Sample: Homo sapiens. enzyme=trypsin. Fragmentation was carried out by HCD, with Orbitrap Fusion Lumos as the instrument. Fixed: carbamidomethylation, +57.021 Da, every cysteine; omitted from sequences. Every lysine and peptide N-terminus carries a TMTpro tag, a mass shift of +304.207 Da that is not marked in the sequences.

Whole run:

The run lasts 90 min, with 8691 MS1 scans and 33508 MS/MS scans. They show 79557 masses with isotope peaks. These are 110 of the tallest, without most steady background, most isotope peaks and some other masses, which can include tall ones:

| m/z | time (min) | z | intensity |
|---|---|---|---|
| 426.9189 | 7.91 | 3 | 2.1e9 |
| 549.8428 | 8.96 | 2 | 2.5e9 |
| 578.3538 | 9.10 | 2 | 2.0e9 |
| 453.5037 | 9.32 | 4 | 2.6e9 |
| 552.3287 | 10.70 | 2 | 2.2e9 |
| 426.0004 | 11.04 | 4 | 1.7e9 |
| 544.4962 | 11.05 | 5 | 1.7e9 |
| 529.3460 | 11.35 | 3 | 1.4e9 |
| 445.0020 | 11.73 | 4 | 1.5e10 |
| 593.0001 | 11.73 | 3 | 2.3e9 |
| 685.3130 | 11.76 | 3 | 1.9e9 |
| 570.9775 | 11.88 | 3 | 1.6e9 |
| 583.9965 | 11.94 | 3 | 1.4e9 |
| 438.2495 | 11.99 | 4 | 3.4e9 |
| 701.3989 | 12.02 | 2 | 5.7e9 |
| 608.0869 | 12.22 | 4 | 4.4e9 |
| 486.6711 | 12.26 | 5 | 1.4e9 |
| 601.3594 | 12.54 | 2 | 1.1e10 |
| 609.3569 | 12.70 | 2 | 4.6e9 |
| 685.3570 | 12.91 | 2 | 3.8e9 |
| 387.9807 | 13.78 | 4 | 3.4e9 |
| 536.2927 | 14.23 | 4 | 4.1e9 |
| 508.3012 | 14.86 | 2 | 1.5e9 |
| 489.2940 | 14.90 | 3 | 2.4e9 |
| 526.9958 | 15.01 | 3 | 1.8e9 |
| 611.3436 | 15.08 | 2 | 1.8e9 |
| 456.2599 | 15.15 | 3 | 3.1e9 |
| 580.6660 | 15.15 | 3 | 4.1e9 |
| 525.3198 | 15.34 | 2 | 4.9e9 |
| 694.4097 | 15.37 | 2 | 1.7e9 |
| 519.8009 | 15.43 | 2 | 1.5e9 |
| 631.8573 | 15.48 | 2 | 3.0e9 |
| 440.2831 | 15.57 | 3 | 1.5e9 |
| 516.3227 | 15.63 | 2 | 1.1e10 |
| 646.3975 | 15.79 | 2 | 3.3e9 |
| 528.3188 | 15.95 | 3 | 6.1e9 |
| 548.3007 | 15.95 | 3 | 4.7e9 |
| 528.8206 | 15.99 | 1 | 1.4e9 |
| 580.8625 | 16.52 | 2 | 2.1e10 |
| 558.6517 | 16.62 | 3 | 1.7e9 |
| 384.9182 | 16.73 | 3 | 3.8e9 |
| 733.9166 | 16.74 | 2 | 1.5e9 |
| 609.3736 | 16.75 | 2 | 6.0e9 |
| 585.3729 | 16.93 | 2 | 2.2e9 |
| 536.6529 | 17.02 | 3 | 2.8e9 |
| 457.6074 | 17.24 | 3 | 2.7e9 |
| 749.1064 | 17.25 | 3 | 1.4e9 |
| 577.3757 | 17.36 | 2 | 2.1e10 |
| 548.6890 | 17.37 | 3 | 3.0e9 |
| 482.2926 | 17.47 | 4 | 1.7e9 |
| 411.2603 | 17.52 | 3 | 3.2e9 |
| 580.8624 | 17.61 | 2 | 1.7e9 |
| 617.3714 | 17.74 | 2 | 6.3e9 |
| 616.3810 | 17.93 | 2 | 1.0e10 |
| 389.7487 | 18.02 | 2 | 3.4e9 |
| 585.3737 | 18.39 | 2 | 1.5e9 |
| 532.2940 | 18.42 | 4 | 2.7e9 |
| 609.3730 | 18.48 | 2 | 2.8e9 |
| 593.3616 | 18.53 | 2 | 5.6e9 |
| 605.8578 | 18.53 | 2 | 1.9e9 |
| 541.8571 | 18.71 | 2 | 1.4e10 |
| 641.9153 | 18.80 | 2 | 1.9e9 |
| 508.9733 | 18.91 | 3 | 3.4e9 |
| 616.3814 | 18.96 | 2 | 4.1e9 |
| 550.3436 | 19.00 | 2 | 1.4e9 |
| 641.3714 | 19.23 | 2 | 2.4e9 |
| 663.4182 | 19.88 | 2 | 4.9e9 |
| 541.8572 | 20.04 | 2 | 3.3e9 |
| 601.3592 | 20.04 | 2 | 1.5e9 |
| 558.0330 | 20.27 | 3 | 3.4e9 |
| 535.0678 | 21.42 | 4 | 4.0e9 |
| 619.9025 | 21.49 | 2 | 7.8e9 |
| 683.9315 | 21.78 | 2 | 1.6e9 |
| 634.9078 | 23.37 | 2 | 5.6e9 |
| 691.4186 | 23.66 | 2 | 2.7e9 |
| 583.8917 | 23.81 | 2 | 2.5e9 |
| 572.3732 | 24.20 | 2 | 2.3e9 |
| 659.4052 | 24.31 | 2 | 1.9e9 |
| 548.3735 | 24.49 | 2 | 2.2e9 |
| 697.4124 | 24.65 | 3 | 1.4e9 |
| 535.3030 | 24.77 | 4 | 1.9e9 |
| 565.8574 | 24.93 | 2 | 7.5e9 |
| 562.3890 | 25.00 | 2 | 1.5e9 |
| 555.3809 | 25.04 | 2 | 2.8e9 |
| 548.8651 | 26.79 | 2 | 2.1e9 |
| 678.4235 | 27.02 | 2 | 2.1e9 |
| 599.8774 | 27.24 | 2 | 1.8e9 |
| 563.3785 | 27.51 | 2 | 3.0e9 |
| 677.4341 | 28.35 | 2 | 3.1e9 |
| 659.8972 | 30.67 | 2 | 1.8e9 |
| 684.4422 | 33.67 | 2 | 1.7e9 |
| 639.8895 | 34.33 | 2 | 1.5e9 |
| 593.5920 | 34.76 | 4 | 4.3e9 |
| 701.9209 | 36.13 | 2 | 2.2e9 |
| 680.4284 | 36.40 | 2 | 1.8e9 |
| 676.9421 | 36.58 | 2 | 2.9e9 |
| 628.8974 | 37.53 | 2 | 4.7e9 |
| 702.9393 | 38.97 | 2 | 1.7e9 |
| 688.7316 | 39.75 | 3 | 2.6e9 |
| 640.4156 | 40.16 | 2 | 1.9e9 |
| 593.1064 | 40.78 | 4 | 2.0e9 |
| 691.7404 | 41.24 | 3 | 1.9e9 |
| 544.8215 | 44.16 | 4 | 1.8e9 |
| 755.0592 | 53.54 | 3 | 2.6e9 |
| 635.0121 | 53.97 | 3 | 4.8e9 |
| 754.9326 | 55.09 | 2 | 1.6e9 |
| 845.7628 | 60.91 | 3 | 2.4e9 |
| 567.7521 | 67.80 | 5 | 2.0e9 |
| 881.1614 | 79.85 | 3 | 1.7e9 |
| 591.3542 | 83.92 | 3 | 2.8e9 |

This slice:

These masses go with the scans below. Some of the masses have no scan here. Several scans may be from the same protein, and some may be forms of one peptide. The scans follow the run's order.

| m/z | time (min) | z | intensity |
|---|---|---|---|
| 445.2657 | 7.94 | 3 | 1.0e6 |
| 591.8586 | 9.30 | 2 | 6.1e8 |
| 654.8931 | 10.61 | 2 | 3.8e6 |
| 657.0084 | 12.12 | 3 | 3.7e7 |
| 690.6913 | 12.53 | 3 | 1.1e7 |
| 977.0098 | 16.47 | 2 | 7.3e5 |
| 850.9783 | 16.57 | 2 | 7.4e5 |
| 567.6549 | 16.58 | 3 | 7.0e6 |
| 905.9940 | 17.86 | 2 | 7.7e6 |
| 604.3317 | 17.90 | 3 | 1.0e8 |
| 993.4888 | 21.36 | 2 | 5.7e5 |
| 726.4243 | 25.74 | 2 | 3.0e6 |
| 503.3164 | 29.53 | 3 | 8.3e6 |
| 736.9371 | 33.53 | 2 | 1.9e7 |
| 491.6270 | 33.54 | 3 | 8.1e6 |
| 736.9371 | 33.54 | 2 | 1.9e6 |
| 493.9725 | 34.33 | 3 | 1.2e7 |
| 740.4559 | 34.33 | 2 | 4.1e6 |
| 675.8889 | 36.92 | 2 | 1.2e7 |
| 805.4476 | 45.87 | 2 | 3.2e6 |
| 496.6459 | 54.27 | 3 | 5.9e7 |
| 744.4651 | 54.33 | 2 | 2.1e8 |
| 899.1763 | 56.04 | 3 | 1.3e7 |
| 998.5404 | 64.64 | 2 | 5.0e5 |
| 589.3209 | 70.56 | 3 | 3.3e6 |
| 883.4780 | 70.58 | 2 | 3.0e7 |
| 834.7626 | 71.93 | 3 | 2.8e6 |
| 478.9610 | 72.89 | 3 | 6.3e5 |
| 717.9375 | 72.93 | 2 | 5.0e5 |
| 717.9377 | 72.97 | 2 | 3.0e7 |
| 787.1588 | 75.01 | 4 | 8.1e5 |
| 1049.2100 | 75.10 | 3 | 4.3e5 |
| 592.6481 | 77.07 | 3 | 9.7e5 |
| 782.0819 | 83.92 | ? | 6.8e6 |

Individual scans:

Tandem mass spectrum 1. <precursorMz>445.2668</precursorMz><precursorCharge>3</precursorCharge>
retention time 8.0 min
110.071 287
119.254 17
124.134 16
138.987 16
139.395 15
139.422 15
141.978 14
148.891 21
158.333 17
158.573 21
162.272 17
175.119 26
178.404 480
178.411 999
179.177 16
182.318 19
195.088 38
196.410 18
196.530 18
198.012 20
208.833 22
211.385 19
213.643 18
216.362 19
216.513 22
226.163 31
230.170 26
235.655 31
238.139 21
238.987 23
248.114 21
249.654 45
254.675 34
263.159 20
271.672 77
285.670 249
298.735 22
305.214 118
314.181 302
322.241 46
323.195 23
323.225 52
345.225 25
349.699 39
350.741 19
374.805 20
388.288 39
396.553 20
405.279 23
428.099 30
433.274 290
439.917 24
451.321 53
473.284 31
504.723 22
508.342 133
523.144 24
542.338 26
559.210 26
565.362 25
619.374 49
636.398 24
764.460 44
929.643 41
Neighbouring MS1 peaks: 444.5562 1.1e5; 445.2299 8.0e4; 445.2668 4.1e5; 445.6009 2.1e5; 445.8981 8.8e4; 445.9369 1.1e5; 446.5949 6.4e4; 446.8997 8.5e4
Peptide candidates: {"QHGAQGK": "confident"}
Peaks accounted for:
314.181,b3^2
433.274,b1
110.071,immonium H
285.670,b2^2
508.342,y2
305.214,cleaved tag
451.321,y1
619.374,y3-17
764.460,y5
349.699,b4^2
254.675,y2^2
226.163,y1^2
542.338,a2
636.398,y3
405.279,a1

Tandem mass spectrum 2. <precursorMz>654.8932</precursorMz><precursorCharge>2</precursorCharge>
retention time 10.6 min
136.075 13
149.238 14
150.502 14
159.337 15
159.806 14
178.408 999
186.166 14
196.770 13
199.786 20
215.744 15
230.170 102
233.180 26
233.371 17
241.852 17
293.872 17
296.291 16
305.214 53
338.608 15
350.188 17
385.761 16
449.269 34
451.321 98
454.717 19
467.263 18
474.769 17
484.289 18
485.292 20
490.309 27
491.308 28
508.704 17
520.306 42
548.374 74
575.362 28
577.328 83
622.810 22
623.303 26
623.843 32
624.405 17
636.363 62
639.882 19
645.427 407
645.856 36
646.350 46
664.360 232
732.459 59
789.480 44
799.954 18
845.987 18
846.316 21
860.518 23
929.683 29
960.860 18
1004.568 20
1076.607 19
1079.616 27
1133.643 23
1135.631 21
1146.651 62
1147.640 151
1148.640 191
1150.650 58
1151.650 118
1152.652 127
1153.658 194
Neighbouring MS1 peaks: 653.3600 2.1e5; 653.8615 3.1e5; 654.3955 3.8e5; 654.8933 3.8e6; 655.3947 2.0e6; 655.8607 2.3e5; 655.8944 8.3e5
Peptide candidates: {"GSAGSPPK": "confident"}
Peaks accounted for:
645.427,y3
664.360,b5
451.321,y1
577.328,b4
548.374,y2
636.363,a5
732.459,y4
305.214,cleaved tag
646.350,b5-18
789.480,y5
520.306,b3
449.269,b2
860.518,y6

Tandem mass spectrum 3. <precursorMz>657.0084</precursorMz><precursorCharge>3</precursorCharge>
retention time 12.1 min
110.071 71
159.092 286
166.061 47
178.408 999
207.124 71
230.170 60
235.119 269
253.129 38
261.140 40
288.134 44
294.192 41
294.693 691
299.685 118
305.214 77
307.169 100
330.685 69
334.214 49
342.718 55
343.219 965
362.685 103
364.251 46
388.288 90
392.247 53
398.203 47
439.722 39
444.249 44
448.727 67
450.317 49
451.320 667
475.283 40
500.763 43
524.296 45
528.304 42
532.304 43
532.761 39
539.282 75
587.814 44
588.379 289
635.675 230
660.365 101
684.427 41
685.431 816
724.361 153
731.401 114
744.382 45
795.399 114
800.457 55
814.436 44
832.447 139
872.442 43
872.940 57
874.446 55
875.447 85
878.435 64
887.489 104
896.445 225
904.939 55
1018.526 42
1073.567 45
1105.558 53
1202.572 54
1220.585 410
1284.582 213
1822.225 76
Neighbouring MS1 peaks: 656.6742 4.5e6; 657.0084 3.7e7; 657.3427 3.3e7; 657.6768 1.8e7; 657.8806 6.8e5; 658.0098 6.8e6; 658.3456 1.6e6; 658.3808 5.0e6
Peptide candidates: {"SM[Oxidation]GQATWSDPHK": "confident"}
Peaks accounted for:
343.219,y3^2
685.431,y3
294.693,y2^2
451.320,y1
1220.585,b9-64
588.379,y2
159.092,immonium W
235.119,int PH
635.675,precursor-64^3
896.445,b6
1284.582,b9
724.361,b4
832.447,b6-64
731.401,b5-64
795.399,b5
887.489,y5
660.365,b4-64
305.214,cleaved tag
539.282,b2
207.124,int PH-28
110.071,immonium H
878.435,b6-18
800.457,y4
1105.558,b8-64
392.247,b1
364.251,a1
1073.567,y6
288.134,int TW
444.249,y5^2
587.814,y7^2
532.304,b3-64
1018.526,b7-64
475.283,b2-64

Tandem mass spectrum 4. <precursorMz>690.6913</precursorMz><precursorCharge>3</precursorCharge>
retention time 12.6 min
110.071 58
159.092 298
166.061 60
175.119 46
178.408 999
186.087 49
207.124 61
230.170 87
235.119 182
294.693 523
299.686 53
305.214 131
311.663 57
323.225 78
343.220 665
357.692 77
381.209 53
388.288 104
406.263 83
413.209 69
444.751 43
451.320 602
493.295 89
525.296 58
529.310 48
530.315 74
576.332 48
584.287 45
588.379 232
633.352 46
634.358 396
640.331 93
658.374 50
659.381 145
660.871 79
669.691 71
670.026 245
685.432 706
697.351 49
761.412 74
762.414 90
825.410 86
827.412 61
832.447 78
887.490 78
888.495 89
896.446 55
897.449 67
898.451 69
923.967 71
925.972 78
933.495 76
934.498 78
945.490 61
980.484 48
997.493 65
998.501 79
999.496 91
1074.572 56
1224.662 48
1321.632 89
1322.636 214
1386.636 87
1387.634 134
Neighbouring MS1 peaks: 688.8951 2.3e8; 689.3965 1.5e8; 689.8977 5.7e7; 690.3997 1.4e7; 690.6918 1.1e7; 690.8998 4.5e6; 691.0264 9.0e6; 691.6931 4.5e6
Relative to scan 3, the neutral mass is about 101.05 Da heavier. The peaks in common include that scan's y1, y2, y2^2, y3, y3^2 and y5. Moved by the same mass: scan 3's b1 to 493.295 (b2 here), b2 to 640.331 (b3 here), b4 to 825.410 (b5 here), b5 to 896.446 (b6 here), b6 to 997.493 (b7 here).
Peptide candidates: {"TSM[Oxidation]GQATWSDPHK": "confident"}
Peaks accounted for:
685.432,y3
343.220,y3^2
451.320,y1
294.693,y2^2
159.092,immonium W
588.379,y2
235.119,int PH
305.214,cleaved tag
640.331,b3
999.496,b7+2i
493.295,b2
1321.632,b10-64
888.495,y5+i
825.410,b5
406.263,b1
998.501,b7+i
832.447,b6-64
887.490,y5
934.498,b7-64+i
933.495,b7-64
761.412,b5-64
997.493,b7
207.124,int PH-28
110.071,immonium H
896.446,b6
186.087,int GQ
697.351,b4
576.332,b3-64
633.352,b4-64

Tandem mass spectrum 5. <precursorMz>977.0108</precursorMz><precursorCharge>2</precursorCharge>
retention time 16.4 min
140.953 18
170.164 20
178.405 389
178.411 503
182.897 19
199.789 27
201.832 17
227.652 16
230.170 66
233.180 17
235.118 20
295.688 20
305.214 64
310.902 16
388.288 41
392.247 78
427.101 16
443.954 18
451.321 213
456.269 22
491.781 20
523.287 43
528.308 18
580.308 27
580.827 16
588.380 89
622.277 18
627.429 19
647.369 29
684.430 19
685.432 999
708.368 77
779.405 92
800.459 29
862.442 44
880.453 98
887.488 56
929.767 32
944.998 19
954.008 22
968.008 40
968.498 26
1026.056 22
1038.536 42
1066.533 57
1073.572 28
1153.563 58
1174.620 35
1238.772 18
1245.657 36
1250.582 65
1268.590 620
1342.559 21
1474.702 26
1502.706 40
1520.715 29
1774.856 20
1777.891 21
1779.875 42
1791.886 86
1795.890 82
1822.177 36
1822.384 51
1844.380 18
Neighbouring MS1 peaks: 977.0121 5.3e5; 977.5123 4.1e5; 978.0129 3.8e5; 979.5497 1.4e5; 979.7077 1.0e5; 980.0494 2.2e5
Compared with scan 3, the neutral mass is about 16.00 Da lighter. Recurring here: that scan's b1, y1, y2, y3, y4, y5 and y6. Moved by the same mass: scan 3's b2 to 523.287, b4 to 708.368, b5 to 779.405, b6 to 880.453, b9 to 1268.590.
Peptide candidates: {"SMGQATWSDPHK": "confident"}
Peaks accounted for:
685.432,y3
1268.590,b9
451.321,y1
880.453,b6
779.405,b5
588.380,y2
392.247,b1
708.368,b4
1250.582,b9-18
305.214,cleaved tag
1153.563,b8
1066.533,b7
887.488,y5
862.442,b6-18
523.287,b2
1038.536,a7
968.008,precursor-18^2
1502.706,b11
1245.657,y8
1174.620,y7
800.459,y4
1073.572,y6
580.308,b3
968.498,precursor-17^2
1474.702,a11
235.118,int PH

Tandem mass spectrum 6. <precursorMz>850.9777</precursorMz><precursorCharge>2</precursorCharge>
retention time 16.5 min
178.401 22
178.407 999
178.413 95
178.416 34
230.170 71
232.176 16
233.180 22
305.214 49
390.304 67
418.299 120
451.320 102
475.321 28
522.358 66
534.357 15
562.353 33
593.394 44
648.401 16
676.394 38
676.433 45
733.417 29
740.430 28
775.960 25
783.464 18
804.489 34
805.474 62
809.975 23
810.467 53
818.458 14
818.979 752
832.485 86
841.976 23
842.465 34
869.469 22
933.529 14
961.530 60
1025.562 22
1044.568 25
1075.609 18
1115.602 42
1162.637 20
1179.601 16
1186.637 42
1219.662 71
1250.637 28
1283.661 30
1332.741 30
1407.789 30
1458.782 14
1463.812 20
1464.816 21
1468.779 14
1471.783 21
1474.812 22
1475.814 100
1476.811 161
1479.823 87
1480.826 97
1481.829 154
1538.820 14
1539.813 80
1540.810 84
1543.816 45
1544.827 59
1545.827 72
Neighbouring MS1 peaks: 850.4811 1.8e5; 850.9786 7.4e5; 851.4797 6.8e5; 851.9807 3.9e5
Peptide candidates: {"IGSNGVEM[Oxidation]AAK": "confident"}
Peaks accounted for:
818.979,precursor-64^2
418.299,b1
451.320,y1
832.485,b6
1219.662,y10-64
390.304,a1
522.358,y2
805.474,y5-64
961.530,b7
305.214,cleaved tag
676.433,y4-64
593.394,y3
1115.602,b9-64
1186.637,b10-64
676.394,b4
842.465,precursor-17^2
804.489,a6
562.353,b3
1283.661,y10
733.417,b5
1250.637,b10
740.430,y4
475.321,b2
1044.568,b8-64
841.976,precursor-18^2
1025.562,y7
869.469,y5
1162.637,y9-64
1075.609,y8-64
1179.601,b9
648.401,a4
534.357,a3
933.529,a7

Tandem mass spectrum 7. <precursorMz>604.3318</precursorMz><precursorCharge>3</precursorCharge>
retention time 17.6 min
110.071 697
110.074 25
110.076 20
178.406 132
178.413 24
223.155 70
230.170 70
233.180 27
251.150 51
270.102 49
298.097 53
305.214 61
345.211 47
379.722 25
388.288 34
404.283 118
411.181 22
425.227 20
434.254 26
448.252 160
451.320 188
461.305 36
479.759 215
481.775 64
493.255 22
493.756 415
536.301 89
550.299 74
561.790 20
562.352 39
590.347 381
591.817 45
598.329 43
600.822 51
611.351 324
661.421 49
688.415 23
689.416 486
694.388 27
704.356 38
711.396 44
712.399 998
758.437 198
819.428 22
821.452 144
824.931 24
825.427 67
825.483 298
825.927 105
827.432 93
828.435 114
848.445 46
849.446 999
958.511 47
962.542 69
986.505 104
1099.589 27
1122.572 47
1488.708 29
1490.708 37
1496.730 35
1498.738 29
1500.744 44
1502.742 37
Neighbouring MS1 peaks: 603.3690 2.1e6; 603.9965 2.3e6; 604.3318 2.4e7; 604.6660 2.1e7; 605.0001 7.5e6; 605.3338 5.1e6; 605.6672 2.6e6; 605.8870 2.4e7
Peptide candidates: {"VGEVCHITCK": "confident"}
Peaks accounted for:
849.446,b5
712.399,y3
110.071,immonium H
689.416,b4
493.756,b6^2
590.347,b3
611.351,y2
825.483,y4
451.320,y1
821.452,a5
404.283,b1
986.505,b6
550.299,b7^2
223.155,int HI-28
962.542,y5
481.775,y5^2
305.214,cleaved tag
298.097,int CH
251.150,int HI
600.822,b8^2
270.102,int CH-28
661.421,a4
958.511,a6
1122.572,y6
591.817,b8-18^2
598.329,precursor-18^3
562.352,a3
704.356,y9^2
461.305,b2
694.388,y3-18
1099.589,b7
411.181,int CHI
561.790,y6^2

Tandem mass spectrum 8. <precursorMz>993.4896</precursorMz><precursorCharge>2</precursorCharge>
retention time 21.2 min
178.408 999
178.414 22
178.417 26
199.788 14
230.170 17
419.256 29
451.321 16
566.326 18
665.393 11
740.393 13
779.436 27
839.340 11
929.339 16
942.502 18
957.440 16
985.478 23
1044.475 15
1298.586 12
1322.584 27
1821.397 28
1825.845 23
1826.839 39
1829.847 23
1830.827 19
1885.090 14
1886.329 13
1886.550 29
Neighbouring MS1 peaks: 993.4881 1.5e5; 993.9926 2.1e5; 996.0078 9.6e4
Peptide candidates: {"NFVNYSGCCEK": "fairly confident"}
Peaks accounted for:
419.256,b1
779.436,b4
566.326,b2
942.502,b5
451.321,y1
957.440,y5
1044.475,y6
740.393,y3
665.393,b3

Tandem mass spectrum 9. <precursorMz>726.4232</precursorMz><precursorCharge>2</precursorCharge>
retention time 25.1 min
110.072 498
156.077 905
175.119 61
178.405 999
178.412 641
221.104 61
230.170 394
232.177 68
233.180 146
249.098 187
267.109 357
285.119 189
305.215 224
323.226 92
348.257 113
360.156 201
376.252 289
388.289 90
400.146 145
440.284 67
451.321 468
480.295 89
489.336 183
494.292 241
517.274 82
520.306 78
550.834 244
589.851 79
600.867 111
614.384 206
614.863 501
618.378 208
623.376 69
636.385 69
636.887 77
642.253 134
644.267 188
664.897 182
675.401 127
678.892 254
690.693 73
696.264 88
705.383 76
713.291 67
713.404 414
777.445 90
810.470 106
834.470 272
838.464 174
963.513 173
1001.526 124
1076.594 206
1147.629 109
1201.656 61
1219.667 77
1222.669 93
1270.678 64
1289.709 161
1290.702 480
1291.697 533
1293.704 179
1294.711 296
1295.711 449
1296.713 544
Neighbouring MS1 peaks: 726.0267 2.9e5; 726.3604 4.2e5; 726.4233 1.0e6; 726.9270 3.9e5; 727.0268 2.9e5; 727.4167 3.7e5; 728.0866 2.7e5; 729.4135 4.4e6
Peptide candidates: {"ALEGYYK": "confident"}
Peaks accounted for:
451.321,y1
376.252,b1
834.470,y4
305.215,cleaved tag
618.378,b3
1076.594,y6
614.384,y2
489.336,b2
838.464,b5
963.513,y5
675.401,b4
1001.526,b6
348.257,a1
810.470,a5
777.445,y3

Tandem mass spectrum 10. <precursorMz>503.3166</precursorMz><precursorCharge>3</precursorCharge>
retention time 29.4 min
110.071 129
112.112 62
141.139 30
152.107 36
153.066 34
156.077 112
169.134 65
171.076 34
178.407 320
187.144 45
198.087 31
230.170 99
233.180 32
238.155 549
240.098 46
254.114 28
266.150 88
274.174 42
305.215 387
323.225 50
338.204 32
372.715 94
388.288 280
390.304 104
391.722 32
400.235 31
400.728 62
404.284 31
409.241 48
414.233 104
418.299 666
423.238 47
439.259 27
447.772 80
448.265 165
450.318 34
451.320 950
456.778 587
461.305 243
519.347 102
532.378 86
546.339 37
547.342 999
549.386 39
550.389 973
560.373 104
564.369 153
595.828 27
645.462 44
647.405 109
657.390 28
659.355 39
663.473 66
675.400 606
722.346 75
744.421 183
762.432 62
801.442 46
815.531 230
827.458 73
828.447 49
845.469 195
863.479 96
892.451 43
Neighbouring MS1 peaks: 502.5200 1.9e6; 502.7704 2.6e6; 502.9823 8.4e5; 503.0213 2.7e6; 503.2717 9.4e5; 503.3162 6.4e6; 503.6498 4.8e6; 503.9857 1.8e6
Peptide candidates: unassigned

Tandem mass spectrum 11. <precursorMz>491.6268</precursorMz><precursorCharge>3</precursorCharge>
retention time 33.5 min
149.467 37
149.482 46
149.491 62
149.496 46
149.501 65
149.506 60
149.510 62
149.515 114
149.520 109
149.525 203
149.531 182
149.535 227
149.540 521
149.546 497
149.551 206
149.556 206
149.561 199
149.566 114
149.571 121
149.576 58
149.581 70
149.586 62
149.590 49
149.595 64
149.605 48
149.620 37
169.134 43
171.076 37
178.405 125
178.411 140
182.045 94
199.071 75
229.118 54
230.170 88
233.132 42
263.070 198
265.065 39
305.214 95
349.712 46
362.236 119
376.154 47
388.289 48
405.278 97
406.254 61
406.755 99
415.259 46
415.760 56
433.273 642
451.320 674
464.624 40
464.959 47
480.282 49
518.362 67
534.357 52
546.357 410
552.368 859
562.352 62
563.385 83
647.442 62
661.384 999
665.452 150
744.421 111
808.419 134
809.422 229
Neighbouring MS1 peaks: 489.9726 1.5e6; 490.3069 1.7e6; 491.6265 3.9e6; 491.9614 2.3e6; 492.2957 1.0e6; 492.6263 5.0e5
Peptide candidates: {"GALDM[Oxidation]LTK": "confident"}
Peaks accounted for:
661.384,b4
552.368,y2
451.320,y1
433.273,b2
546.357,b3
263.070,int DM[Oxidation]
665.452,y3
808.419,b5
362.236,b1
744.421,b5-64
405.278,a2
305.214,cleaved tag
518.362,a3
647.442,y3-18
229.118,int LD
534.357,y2-18
376.154,int LDM[Oxidation]
415.259,b2-18

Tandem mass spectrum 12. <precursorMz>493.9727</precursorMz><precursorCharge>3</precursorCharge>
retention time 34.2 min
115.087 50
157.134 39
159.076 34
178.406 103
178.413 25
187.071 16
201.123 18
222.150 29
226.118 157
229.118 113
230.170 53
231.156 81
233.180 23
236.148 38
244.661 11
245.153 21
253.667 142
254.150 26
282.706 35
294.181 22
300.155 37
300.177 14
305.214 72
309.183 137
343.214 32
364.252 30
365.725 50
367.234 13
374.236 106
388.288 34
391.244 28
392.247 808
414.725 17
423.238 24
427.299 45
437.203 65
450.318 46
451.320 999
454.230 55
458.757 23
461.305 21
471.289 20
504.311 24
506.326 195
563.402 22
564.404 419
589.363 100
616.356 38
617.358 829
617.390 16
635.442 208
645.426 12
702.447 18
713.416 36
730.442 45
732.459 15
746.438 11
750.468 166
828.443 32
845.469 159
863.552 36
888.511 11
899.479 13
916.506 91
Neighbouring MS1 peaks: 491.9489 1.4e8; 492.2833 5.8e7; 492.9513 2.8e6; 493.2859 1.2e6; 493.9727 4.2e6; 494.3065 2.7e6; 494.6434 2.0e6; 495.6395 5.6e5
Peptide candidates: {"SPQLDALK": "confident"}
Peaks accounted for:
451.320,y1
617.358,b3
392.247,b1
564.404,y2
635.442,y3
750.468,y4
845.469,b5
226.118,int PQ
229.118,int LD
589.363,a3
916.506,b6
305.214,cleaved tag
454.230,int PQLD
730.442,b4
300.155,int LDA
713.416,b4-17
863.552,y5
282.706,y2^2
159.076,int DA-28
828.443,b5-17
364.252,a1
461.305,a2
471.289,b2-18
201.123,int LD-28
702.447,a4
187.071,int DA
732.459,y4-18
899.479,b6-17
888.511,a6

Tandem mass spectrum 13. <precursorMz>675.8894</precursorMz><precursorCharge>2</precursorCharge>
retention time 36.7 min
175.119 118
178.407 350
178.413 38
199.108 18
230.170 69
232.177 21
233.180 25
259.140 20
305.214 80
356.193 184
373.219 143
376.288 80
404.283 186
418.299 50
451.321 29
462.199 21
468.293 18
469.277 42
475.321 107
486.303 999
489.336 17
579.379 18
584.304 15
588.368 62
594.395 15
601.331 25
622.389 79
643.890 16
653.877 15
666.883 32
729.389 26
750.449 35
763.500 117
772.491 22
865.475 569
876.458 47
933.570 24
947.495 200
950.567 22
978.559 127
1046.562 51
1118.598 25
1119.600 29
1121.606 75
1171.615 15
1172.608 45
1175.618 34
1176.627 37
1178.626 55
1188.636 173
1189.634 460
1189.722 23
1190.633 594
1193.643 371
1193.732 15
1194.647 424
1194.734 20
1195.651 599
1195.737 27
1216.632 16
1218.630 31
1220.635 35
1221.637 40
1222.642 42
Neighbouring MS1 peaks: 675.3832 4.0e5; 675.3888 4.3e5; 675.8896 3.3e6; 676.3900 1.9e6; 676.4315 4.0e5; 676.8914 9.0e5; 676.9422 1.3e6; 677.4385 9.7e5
Peptide candidates: {"VAFQDLPTR": "confident"}
Peaks accounted for:
486.303,y4
865.475,b5
947.495,y8
404.283,b1
356.193,y3-17
373.219,y3
978.559,b6
175.119,y1
475.321,b2
376.288,a1
305.214,cleaved tag
622.389,b3
876.458,y7
469.277,y4-17
750.449,b4
666.883,precursor-18^2
729.389,y6
601.331,y5
950.567,a6
462.199,int AFQD
259.140,y2-17
199.108,int PT
468.293,y4-18
594.395,a3
584.304,y5-17

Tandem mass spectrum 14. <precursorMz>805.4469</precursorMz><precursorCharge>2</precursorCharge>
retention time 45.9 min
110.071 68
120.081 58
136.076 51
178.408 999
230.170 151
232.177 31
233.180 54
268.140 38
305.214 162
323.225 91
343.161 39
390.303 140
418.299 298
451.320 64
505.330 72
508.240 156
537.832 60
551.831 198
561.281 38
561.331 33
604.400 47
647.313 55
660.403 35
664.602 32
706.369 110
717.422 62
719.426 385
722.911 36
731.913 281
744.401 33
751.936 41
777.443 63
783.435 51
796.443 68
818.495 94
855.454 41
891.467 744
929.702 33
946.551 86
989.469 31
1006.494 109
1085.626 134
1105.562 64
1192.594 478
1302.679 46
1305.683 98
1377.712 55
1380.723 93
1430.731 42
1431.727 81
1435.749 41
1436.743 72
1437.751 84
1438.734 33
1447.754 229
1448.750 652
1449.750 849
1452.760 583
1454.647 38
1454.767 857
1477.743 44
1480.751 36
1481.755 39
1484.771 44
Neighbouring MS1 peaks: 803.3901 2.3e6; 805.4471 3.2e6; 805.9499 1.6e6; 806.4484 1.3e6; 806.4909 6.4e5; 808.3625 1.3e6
Peptide candidates: {"ISVDVQRPTGSF": "confident"}
Peaks accounted for:
891.467,y8
1192.594,y11
719.426,b4
418.299,b1
551.831,b7^2
305.214,cleaved tag
508.240,y5
390.303,a1
1085.626,b7-17
1006.494,y9
818.495,b5
946.551,b6
505.330,b2
796.443,precursor-18^2
1105.562,y10
120.081,immonium F
647.313,y6-17
604.400,b3
343.161,int DVQ
722.911,b11^2
989.469,y9-17

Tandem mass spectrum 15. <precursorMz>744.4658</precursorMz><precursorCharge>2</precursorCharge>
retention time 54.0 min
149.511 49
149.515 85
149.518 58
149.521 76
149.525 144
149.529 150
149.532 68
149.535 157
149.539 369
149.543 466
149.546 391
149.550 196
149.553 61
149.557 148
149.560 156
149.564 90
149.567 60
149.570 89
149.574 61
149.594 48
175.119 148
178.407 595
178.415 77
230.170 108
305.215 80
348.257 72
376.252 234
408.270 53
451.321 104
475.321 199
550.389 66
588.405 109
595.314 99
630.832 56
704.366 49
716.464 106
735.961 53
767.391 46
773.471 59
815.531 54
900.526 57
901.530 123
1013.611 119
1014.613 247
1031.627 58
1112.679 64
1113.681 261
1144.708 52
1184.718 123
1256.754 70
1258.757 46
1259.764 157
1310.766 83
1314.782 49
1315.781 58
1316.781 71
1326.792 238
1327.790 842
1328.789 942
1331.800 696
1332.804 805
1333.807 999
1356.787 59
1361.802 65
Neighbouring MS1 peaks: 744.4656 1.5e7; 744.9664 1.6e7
Peptide candidates: {"AVIQVSQIVAR": "fairly confident"}
Peaks accounted for:
376.252,b1
475.321,b2
175.119,y1
1013.611,y9
588.405,b3
716.464,b4
305.215,cleaved tag
348.257,a1
1112.679,y10
900.526,y8
815.531,b5

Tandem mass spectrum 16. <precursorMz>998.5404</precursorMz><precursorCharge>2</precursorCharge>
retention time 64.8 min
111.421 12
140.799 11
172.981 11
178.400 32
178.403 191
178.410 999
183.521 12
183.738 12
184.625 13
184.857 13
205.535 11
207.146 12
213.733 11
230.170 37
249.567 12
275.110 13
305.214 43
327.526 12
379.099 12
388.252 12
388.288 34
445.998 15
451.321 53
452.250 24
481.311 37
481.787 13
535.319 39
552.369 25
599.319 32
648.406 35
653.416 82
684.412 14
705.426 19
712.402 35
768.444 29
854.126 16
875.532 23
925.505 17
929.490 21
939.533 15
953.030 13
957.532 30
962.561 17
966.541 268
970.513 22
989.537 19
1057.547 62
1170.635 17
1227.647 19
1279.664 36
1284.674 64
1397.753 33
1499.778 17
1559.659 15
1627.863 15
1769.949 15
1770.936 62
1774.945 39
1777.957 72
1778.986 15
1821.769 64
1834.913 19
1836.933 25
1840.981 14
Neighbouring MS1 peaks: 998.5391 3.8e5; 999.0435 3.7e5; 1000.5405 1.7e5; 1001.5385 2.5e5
Peptide candidates: {"M[Oxidation]FIGGLSW[Oxidation]DTTK": "fairly confident"}
Peaks accounted for:
966.541,precursor-64^2
653.416,y3
1284.674,y9
1057.547,y6
451.321,y1
305.214,cleaved tag
535.319,b2-64
1279.664,b9-64
648.406,b3-64
712.402,b3
1397.753,y10
599.319,b2
768.444,y4
552.369,y2
452.250,b1
875.532,b6-64
970.513,y5
989.537,precursor-18^2
1227.647,y8
705.426,b4-64
1170.635,y7
962.561,b7-64
939.533,b6
684.412,a3

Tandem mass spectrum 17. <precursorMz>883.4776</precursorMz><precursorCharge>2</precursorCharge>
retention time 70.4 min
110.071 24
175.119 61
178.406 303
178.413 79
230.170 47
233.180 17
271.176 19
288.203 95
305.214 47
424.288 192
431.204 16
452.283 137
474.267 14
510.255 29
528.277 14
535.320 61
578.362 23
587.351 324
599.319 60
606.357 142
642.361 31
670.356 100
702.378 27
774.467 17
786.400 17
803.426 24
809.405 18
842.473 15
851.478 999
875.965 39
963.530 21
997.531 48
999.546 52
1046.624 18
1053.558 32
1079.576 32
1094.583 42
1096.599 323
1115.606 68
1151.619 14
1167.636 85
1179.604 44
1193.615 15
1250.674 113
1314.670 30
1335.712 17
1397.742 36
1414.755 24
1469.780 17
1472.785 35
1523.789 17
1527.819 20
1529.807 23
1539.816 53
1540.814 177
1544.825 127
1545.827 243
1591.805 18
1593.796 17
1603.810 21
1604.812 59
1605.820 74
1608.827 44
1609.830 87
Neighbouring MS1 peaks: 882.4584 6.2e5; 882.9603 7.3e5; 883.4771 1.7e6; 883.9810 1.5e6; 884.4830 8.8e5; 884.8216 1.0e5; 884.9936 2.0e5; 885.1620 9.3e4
Peptide candidates: {"FM[Oxidation]APPVTDLGELR": "confident"}
Peaks accounted for:
851.478,precursor-64^2
587.351,y5
1096.599,y10
424.288,a1
606.357,b3-64
452.283,b1
1250.674,y12-64
670.356,b3
288.203,y2
1167.636,y11
1115.606,b8-64
175.119,y1
535.320,b2-64
599.319,b2
999.546,y9
305.214,cleaved tag
1179.604,b8
1079.576,y10-17
642.361,a3
1314.670,y12
510.255,int PPVTD
702.378,y6
1414.755,b11-64
803.426,y7
963.530,b6
271.176,y2-17
786.400,y7-17
474.267,y4

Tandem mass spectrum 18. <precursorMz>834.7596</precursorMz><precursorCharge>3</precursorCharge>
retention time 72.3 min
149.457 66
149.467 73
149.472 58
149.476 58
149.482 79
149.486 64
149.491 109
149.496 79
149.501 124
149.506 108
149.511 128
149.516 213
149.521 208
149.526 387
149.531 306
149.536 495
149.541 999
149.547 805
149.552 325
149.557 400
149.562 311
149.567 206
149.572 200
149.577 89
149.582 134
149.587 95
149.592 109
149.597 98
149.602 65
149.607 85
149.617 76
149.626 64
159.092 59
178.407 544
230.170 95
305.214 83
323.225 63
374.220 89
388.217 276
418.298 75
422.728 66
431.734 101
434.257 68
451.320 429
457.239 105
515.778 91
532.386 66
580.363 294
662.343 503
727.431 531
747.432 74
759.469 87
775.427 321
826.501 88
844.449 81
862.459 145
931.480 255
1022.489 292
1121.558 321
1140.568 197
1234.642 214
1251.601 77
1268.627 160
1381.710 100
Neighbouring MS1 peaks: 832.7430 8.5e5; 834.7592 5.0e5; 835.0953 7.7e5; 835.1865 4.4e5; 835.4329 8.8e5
Peptide candidates: {"EGGGGISCVLQD[Dehydrated]GCVFEK": "fairly confident"}
Peaks accounted for:
727.431,y3
662.343,b5
451.320,y1
775.427,b6
1121.558,b9
580.363,y2
1022.489,b8
1234.642,b10
1140.568,y7
1268.627,y8
862.459,b7
1381.710,y9
826.501,y4
305.214,cleaved tag
844.449,b7-18
1251.601,y8-17
747.432,a6
434.257,b1

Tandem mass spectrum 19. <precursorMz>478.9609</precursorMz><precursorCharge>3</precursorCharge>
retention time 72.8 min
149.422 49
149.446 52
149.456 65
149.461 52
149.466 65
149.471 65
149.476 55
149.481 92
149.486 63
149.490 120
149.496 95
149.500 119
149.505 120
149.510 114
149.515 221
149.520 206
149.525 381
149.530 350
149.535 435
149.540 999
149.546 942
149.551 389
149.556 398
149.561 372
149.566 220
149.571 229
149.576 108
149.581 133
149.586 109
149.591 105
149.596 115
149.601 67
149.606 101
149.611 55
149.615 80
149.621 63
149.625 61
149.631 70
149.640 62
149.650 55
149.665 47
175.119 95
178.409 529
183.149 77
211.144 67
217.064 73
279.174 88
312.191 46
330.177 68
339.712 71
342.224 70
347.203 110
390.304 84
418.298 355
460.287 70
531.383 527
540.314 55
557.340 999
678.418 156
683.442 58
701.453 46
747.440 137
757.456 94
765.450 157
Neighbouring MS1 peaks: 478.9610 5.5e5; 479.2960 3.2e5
Peptide candidates: {"ILM[Oxidation]SLPLTAR": "confident"}
Peaks accounted for:
557.340,y5
531.383,b2
418.298,b1
765.450,b4
678.418,b3
747.440,b4-18
347.203,y3
175.119,y1
757.456,y7
279.174,y5^2
390.304,a1
460.287,y4
330.177,y3-17
540.314,y5-17
312.191,int PLT
701.453,b4-64

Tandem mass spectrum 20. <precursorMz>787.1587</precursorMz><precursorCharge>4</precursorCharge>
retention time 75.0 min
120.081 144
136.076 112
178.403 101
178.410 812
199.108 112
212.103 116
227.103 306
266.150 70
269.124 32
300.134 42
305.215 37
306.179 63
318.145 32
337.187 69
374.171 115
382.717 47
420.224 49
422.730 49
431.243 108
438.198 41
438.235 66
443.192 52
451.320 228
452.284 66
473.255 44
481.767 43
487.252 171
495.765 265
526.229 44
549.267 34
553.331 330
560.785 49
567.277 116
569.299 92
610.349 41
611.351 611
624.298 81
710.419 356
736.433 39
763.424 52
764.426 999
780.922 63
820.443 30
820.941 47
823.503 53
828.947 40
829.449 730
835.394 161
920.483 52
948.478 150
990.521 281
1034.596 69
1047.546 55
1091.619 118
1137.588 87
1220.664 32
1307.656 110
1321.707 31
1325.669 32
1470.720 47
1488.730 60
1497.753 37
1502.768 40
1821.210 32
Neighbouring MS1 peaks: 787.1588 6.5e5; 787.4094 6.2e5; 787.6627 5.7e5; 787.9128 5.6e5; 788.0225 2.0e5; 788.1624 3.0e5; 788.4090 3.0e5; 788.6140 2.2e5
Peptide candidates: {"FTPNPEFSTYPPAATEGPNIVCK": "confident"}
Peaks accounted for:
764.426,b4
829.449,y13^2
611.351,y2
710.419,y3
553.331,b2
227.103,int PE
990.521,b6
451.320,y1
120.081,immonium F
1091.619,y7
567.277,int PPAATE
212.103,int PN
374.171,int PEF
199.108,int TP
136.076,immonium Y
1307.656,b9-18
1137.588,b7
266.150,int PPA
1034.596,y6
337.187,int PPAA
452.284,b1
438.235,int PPAAT
306.179,y2^2
780.922,y12^2
1488.730,b10
823.503,y4
1470.720,b10-18
820.941,y13-17^2
438.198,int PNPE
736.433,a4
305.215,cleaved tag
1325.669,b9
1220.664,y8
269.124,int GPN
1321.707,y9
820.443,y13-18^2

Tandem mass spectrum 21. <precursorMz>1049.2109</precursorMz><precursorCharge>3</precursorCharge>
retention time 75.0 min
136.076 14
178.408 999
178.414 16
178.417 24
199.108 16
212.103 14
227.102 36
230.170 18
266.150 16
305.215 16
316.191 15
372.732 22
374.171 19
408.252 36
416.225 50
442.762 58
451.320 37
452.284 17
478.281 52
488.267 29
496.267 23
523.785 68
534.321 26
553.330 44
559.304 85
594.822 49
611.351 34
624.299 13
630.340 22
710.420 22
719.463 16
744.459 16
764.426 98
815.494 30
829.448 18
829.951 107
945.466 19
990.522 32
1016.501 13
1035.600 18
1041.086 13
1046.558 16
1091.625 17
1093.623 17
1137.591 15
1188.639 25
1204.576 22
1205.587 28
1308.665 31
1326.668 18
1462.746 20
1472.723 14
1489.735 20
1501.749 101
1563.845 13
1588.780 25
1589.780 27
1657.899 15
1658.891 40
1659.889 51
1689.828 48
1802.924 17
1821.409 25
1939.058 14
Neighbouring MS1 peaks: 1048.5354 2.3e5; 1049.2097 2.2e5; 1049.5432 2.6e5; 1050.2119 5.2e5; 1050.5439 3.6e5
The same neutral mass as scan 20, in a different charge state and at about the same time. Recurring here: that scan's b4, b6, b7, y1, y2, y3, y7 and y13^2.
Peptide candidates: {"FTPNPEFSTYPPAATEGPNIVCK": "fairly confident"}
Peaks accounted for:
764.426,b4
553.330,b2
451.320,y1
611.351,y2
990.522,b6
710.420,y3
829.448,y13^2
452.284,b1
1091.625,y7
305.215,cleaved tag
1657.899,y13
1137.591,b7
136.076,immonium Y

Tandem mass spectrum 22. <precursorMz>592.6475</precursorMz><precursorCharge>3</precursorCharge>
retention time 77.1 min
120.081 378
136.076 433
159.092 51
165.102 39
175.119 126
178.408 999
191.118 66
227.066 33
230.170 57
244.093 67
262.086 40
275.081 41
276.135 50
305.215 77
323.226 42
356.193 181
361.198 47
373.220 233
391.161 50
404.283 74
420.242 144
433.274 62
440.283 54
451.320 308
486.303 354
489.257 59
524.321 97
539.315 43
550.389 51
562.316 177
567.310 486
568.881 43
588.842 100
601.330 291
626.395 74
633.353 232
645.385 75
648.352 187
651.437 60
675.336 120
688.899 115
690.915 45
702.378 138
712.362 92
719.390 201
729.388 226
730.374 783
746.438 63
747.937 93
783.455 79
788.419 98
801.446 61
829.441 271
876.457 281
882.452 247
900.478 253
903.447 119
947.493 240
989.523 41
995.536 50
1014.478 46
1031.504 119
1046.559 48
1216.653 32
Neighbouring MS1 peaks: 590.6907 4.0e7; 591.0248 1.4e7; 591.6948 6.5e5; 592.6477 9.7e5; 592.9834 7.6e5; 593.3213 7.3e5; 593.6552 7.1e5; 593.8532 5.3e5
Relative to scan 13, this peptide measures about 425.16 Da heavier. The peaks in common include scan 13's y1, y3, y4, y5, y6, y7 and y8. Shifted by that mass: scan 13's b1 to 829.441 (b4 here), b2 to 900.478 (b5 here).
Peptide candidates: {"DFYVAFQDLPTR": "confident"}
Peaks accounted for:
730.374,b3
567.310,b2
136.076,immonium Y
120.081,immonium F
486.303,y4
601.330,y5
876.457,y7
829.441,b4
900.478,b5
947.493,y8
373.220,y3
729.388,y6
356.193,y3-17
420.242,b1
702.378,a3
175.119,y1
712.362,b3-18
305.215,cleaved tag
244.093,int QD
801.446,a4
391.161,int FQD
276.135,int FQ
1046.559,y9
539.315,a2

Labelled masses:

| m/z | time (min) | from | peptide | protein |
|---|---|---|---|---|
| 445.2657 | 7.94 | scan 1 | QHGAQGK | ERMP1 |
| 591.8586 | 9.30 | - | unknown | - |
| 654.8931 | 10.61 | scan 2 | GSAGSPPK | FKBP4 |
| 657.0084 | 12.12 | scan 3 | SM[Oxidation]GQATWSDPHK | DCXR |
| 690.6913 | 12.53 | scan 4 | TSM[Oxidation]GQATWSDPHK | DCXR |
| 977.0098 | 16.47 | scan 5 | SMGQATWSDPHK | DCXR |
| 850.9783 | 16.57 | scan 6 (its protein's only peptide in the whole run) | IGSNGVEM[Oxidation]AAK | SDE2 (rests on one peptide) |
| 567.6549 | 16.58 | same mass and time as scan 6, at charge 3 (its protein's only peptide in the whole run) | IGSNGVEM[Oxidation]AAK | SDE2 (rests on one peptide) |
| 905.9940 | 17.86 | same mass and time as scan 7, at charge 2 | VGEVCHITCK | FKBP4 |
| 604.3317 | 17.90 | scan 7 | VGEVCHITCK | FKBP4 |
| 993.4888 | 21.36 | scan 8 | NFVNYSGCCEK | RNF34 |
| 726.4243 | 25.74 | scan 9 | ALEGYYK | FKBP4 |
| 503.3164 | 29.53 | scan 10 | unknown | - |
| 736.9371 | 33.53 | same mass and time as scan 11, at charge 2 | GALDM[Oxidation]LTK | DCXR |
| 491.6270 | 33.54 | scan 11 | GALDM[Oxidation]LTK | DCXR |
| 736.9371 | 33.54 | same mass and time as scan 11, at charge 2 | GALDM[Oxidation]LTK | DCXR |
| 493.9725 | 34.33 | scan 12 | SPQLDALK | ERMP1 |
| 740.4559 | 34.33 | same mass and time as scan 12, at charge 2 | SPQLDALK | ERMP1 |
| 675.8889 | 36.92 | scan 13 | VAFQDLPTR | MCM6 |
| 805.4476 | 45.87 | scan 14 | ISVDVQRPTGSF | ERMP1 |
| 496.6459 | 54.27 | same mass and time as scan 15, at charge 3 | AVIQVSQIVAR | DCXR |
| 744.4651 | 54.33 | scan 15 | AVIQVSQIVAR | DCXR |
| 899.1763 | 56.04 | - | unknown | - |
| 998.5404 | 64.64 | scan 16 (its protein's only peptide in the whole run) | M[Oxidation]FIGGLSW[Oxidation]DTTK | HNRNPD (rests on one peptide) |
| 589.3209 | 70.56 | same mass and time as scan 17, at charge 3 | FM[Oxidation]APPVTDLGELR | CPOX |
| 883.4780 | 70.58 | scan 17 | FM[Oxidation]APPVTDLGELR | CPOX |
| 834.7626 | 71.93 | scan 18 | EGGGGISCVLQD[Dehydrated]GCVFEK | CPOX |
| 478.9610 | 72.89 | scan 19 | ILM[Oxidation]SLPLTAR | CPOX |
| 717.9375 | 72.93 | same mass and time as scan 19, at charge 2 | ILM[Oxidation]SLPLTAR | CPOX |
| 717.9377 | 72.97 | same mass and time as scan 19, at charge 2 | ILM[Oxidation]SLPLTAR | CPOX |
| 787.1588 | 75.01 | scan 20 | FTPNPEFSTYPPAATEGPNIVCK | RNF34 |
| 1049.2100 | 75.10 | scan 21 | FTPNPEFSTYPPAATEGPNIVCK | RNF34 |
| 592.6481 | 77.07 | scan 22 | DFYVAFQDLPTR | MCM6 |
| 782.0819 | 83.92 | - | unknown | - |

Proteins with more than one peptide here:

- Scans 1, 12 and 14: 3 peptides of Endoplasmic reticulum metallopeptidase 1 (ERMP1, Q7Z2K6). These scans cover residues 157-168, 573-579 and 876-883 of its 904 residues.
- Scans 2, 7 and 9: 3 peptides of Peptidyl-prolyl cis-trans isomerase FKBP4 (FKBP4, Q02790). These scans cover residues 99-108, 114-121 and 173-179 of its 459 residues.
- Scans 3, 4, 5, 11 and 15: 4 peptides of L-xylulose reductase (DCXR, Q7Z4W1). These scans cover residues 110-120, 154-161 and 184-196 of its 244 residues.
- Scans 8, 20 and 21: 2 peptides of E3 ubiquitin-protein ligase RNF34 (RNF34, Q969K3). These scans cover residues 41-63 and 279-289 of its 372 residues.
- Scans 13 and 22: 2 peptides of DNA replication licensing factor MCM6 (MCM6, Q14566). These scans cover residues 109-120 of its 821 residues.
- Scans 17, 18 and 19: 3 peptides of Oxygen-dependent coproporphyrinogen-III oxidase, mitochondrial (CPOX, P36551). These scans cover residues 130-142, 185-202 and 417-426 of its 454 residues.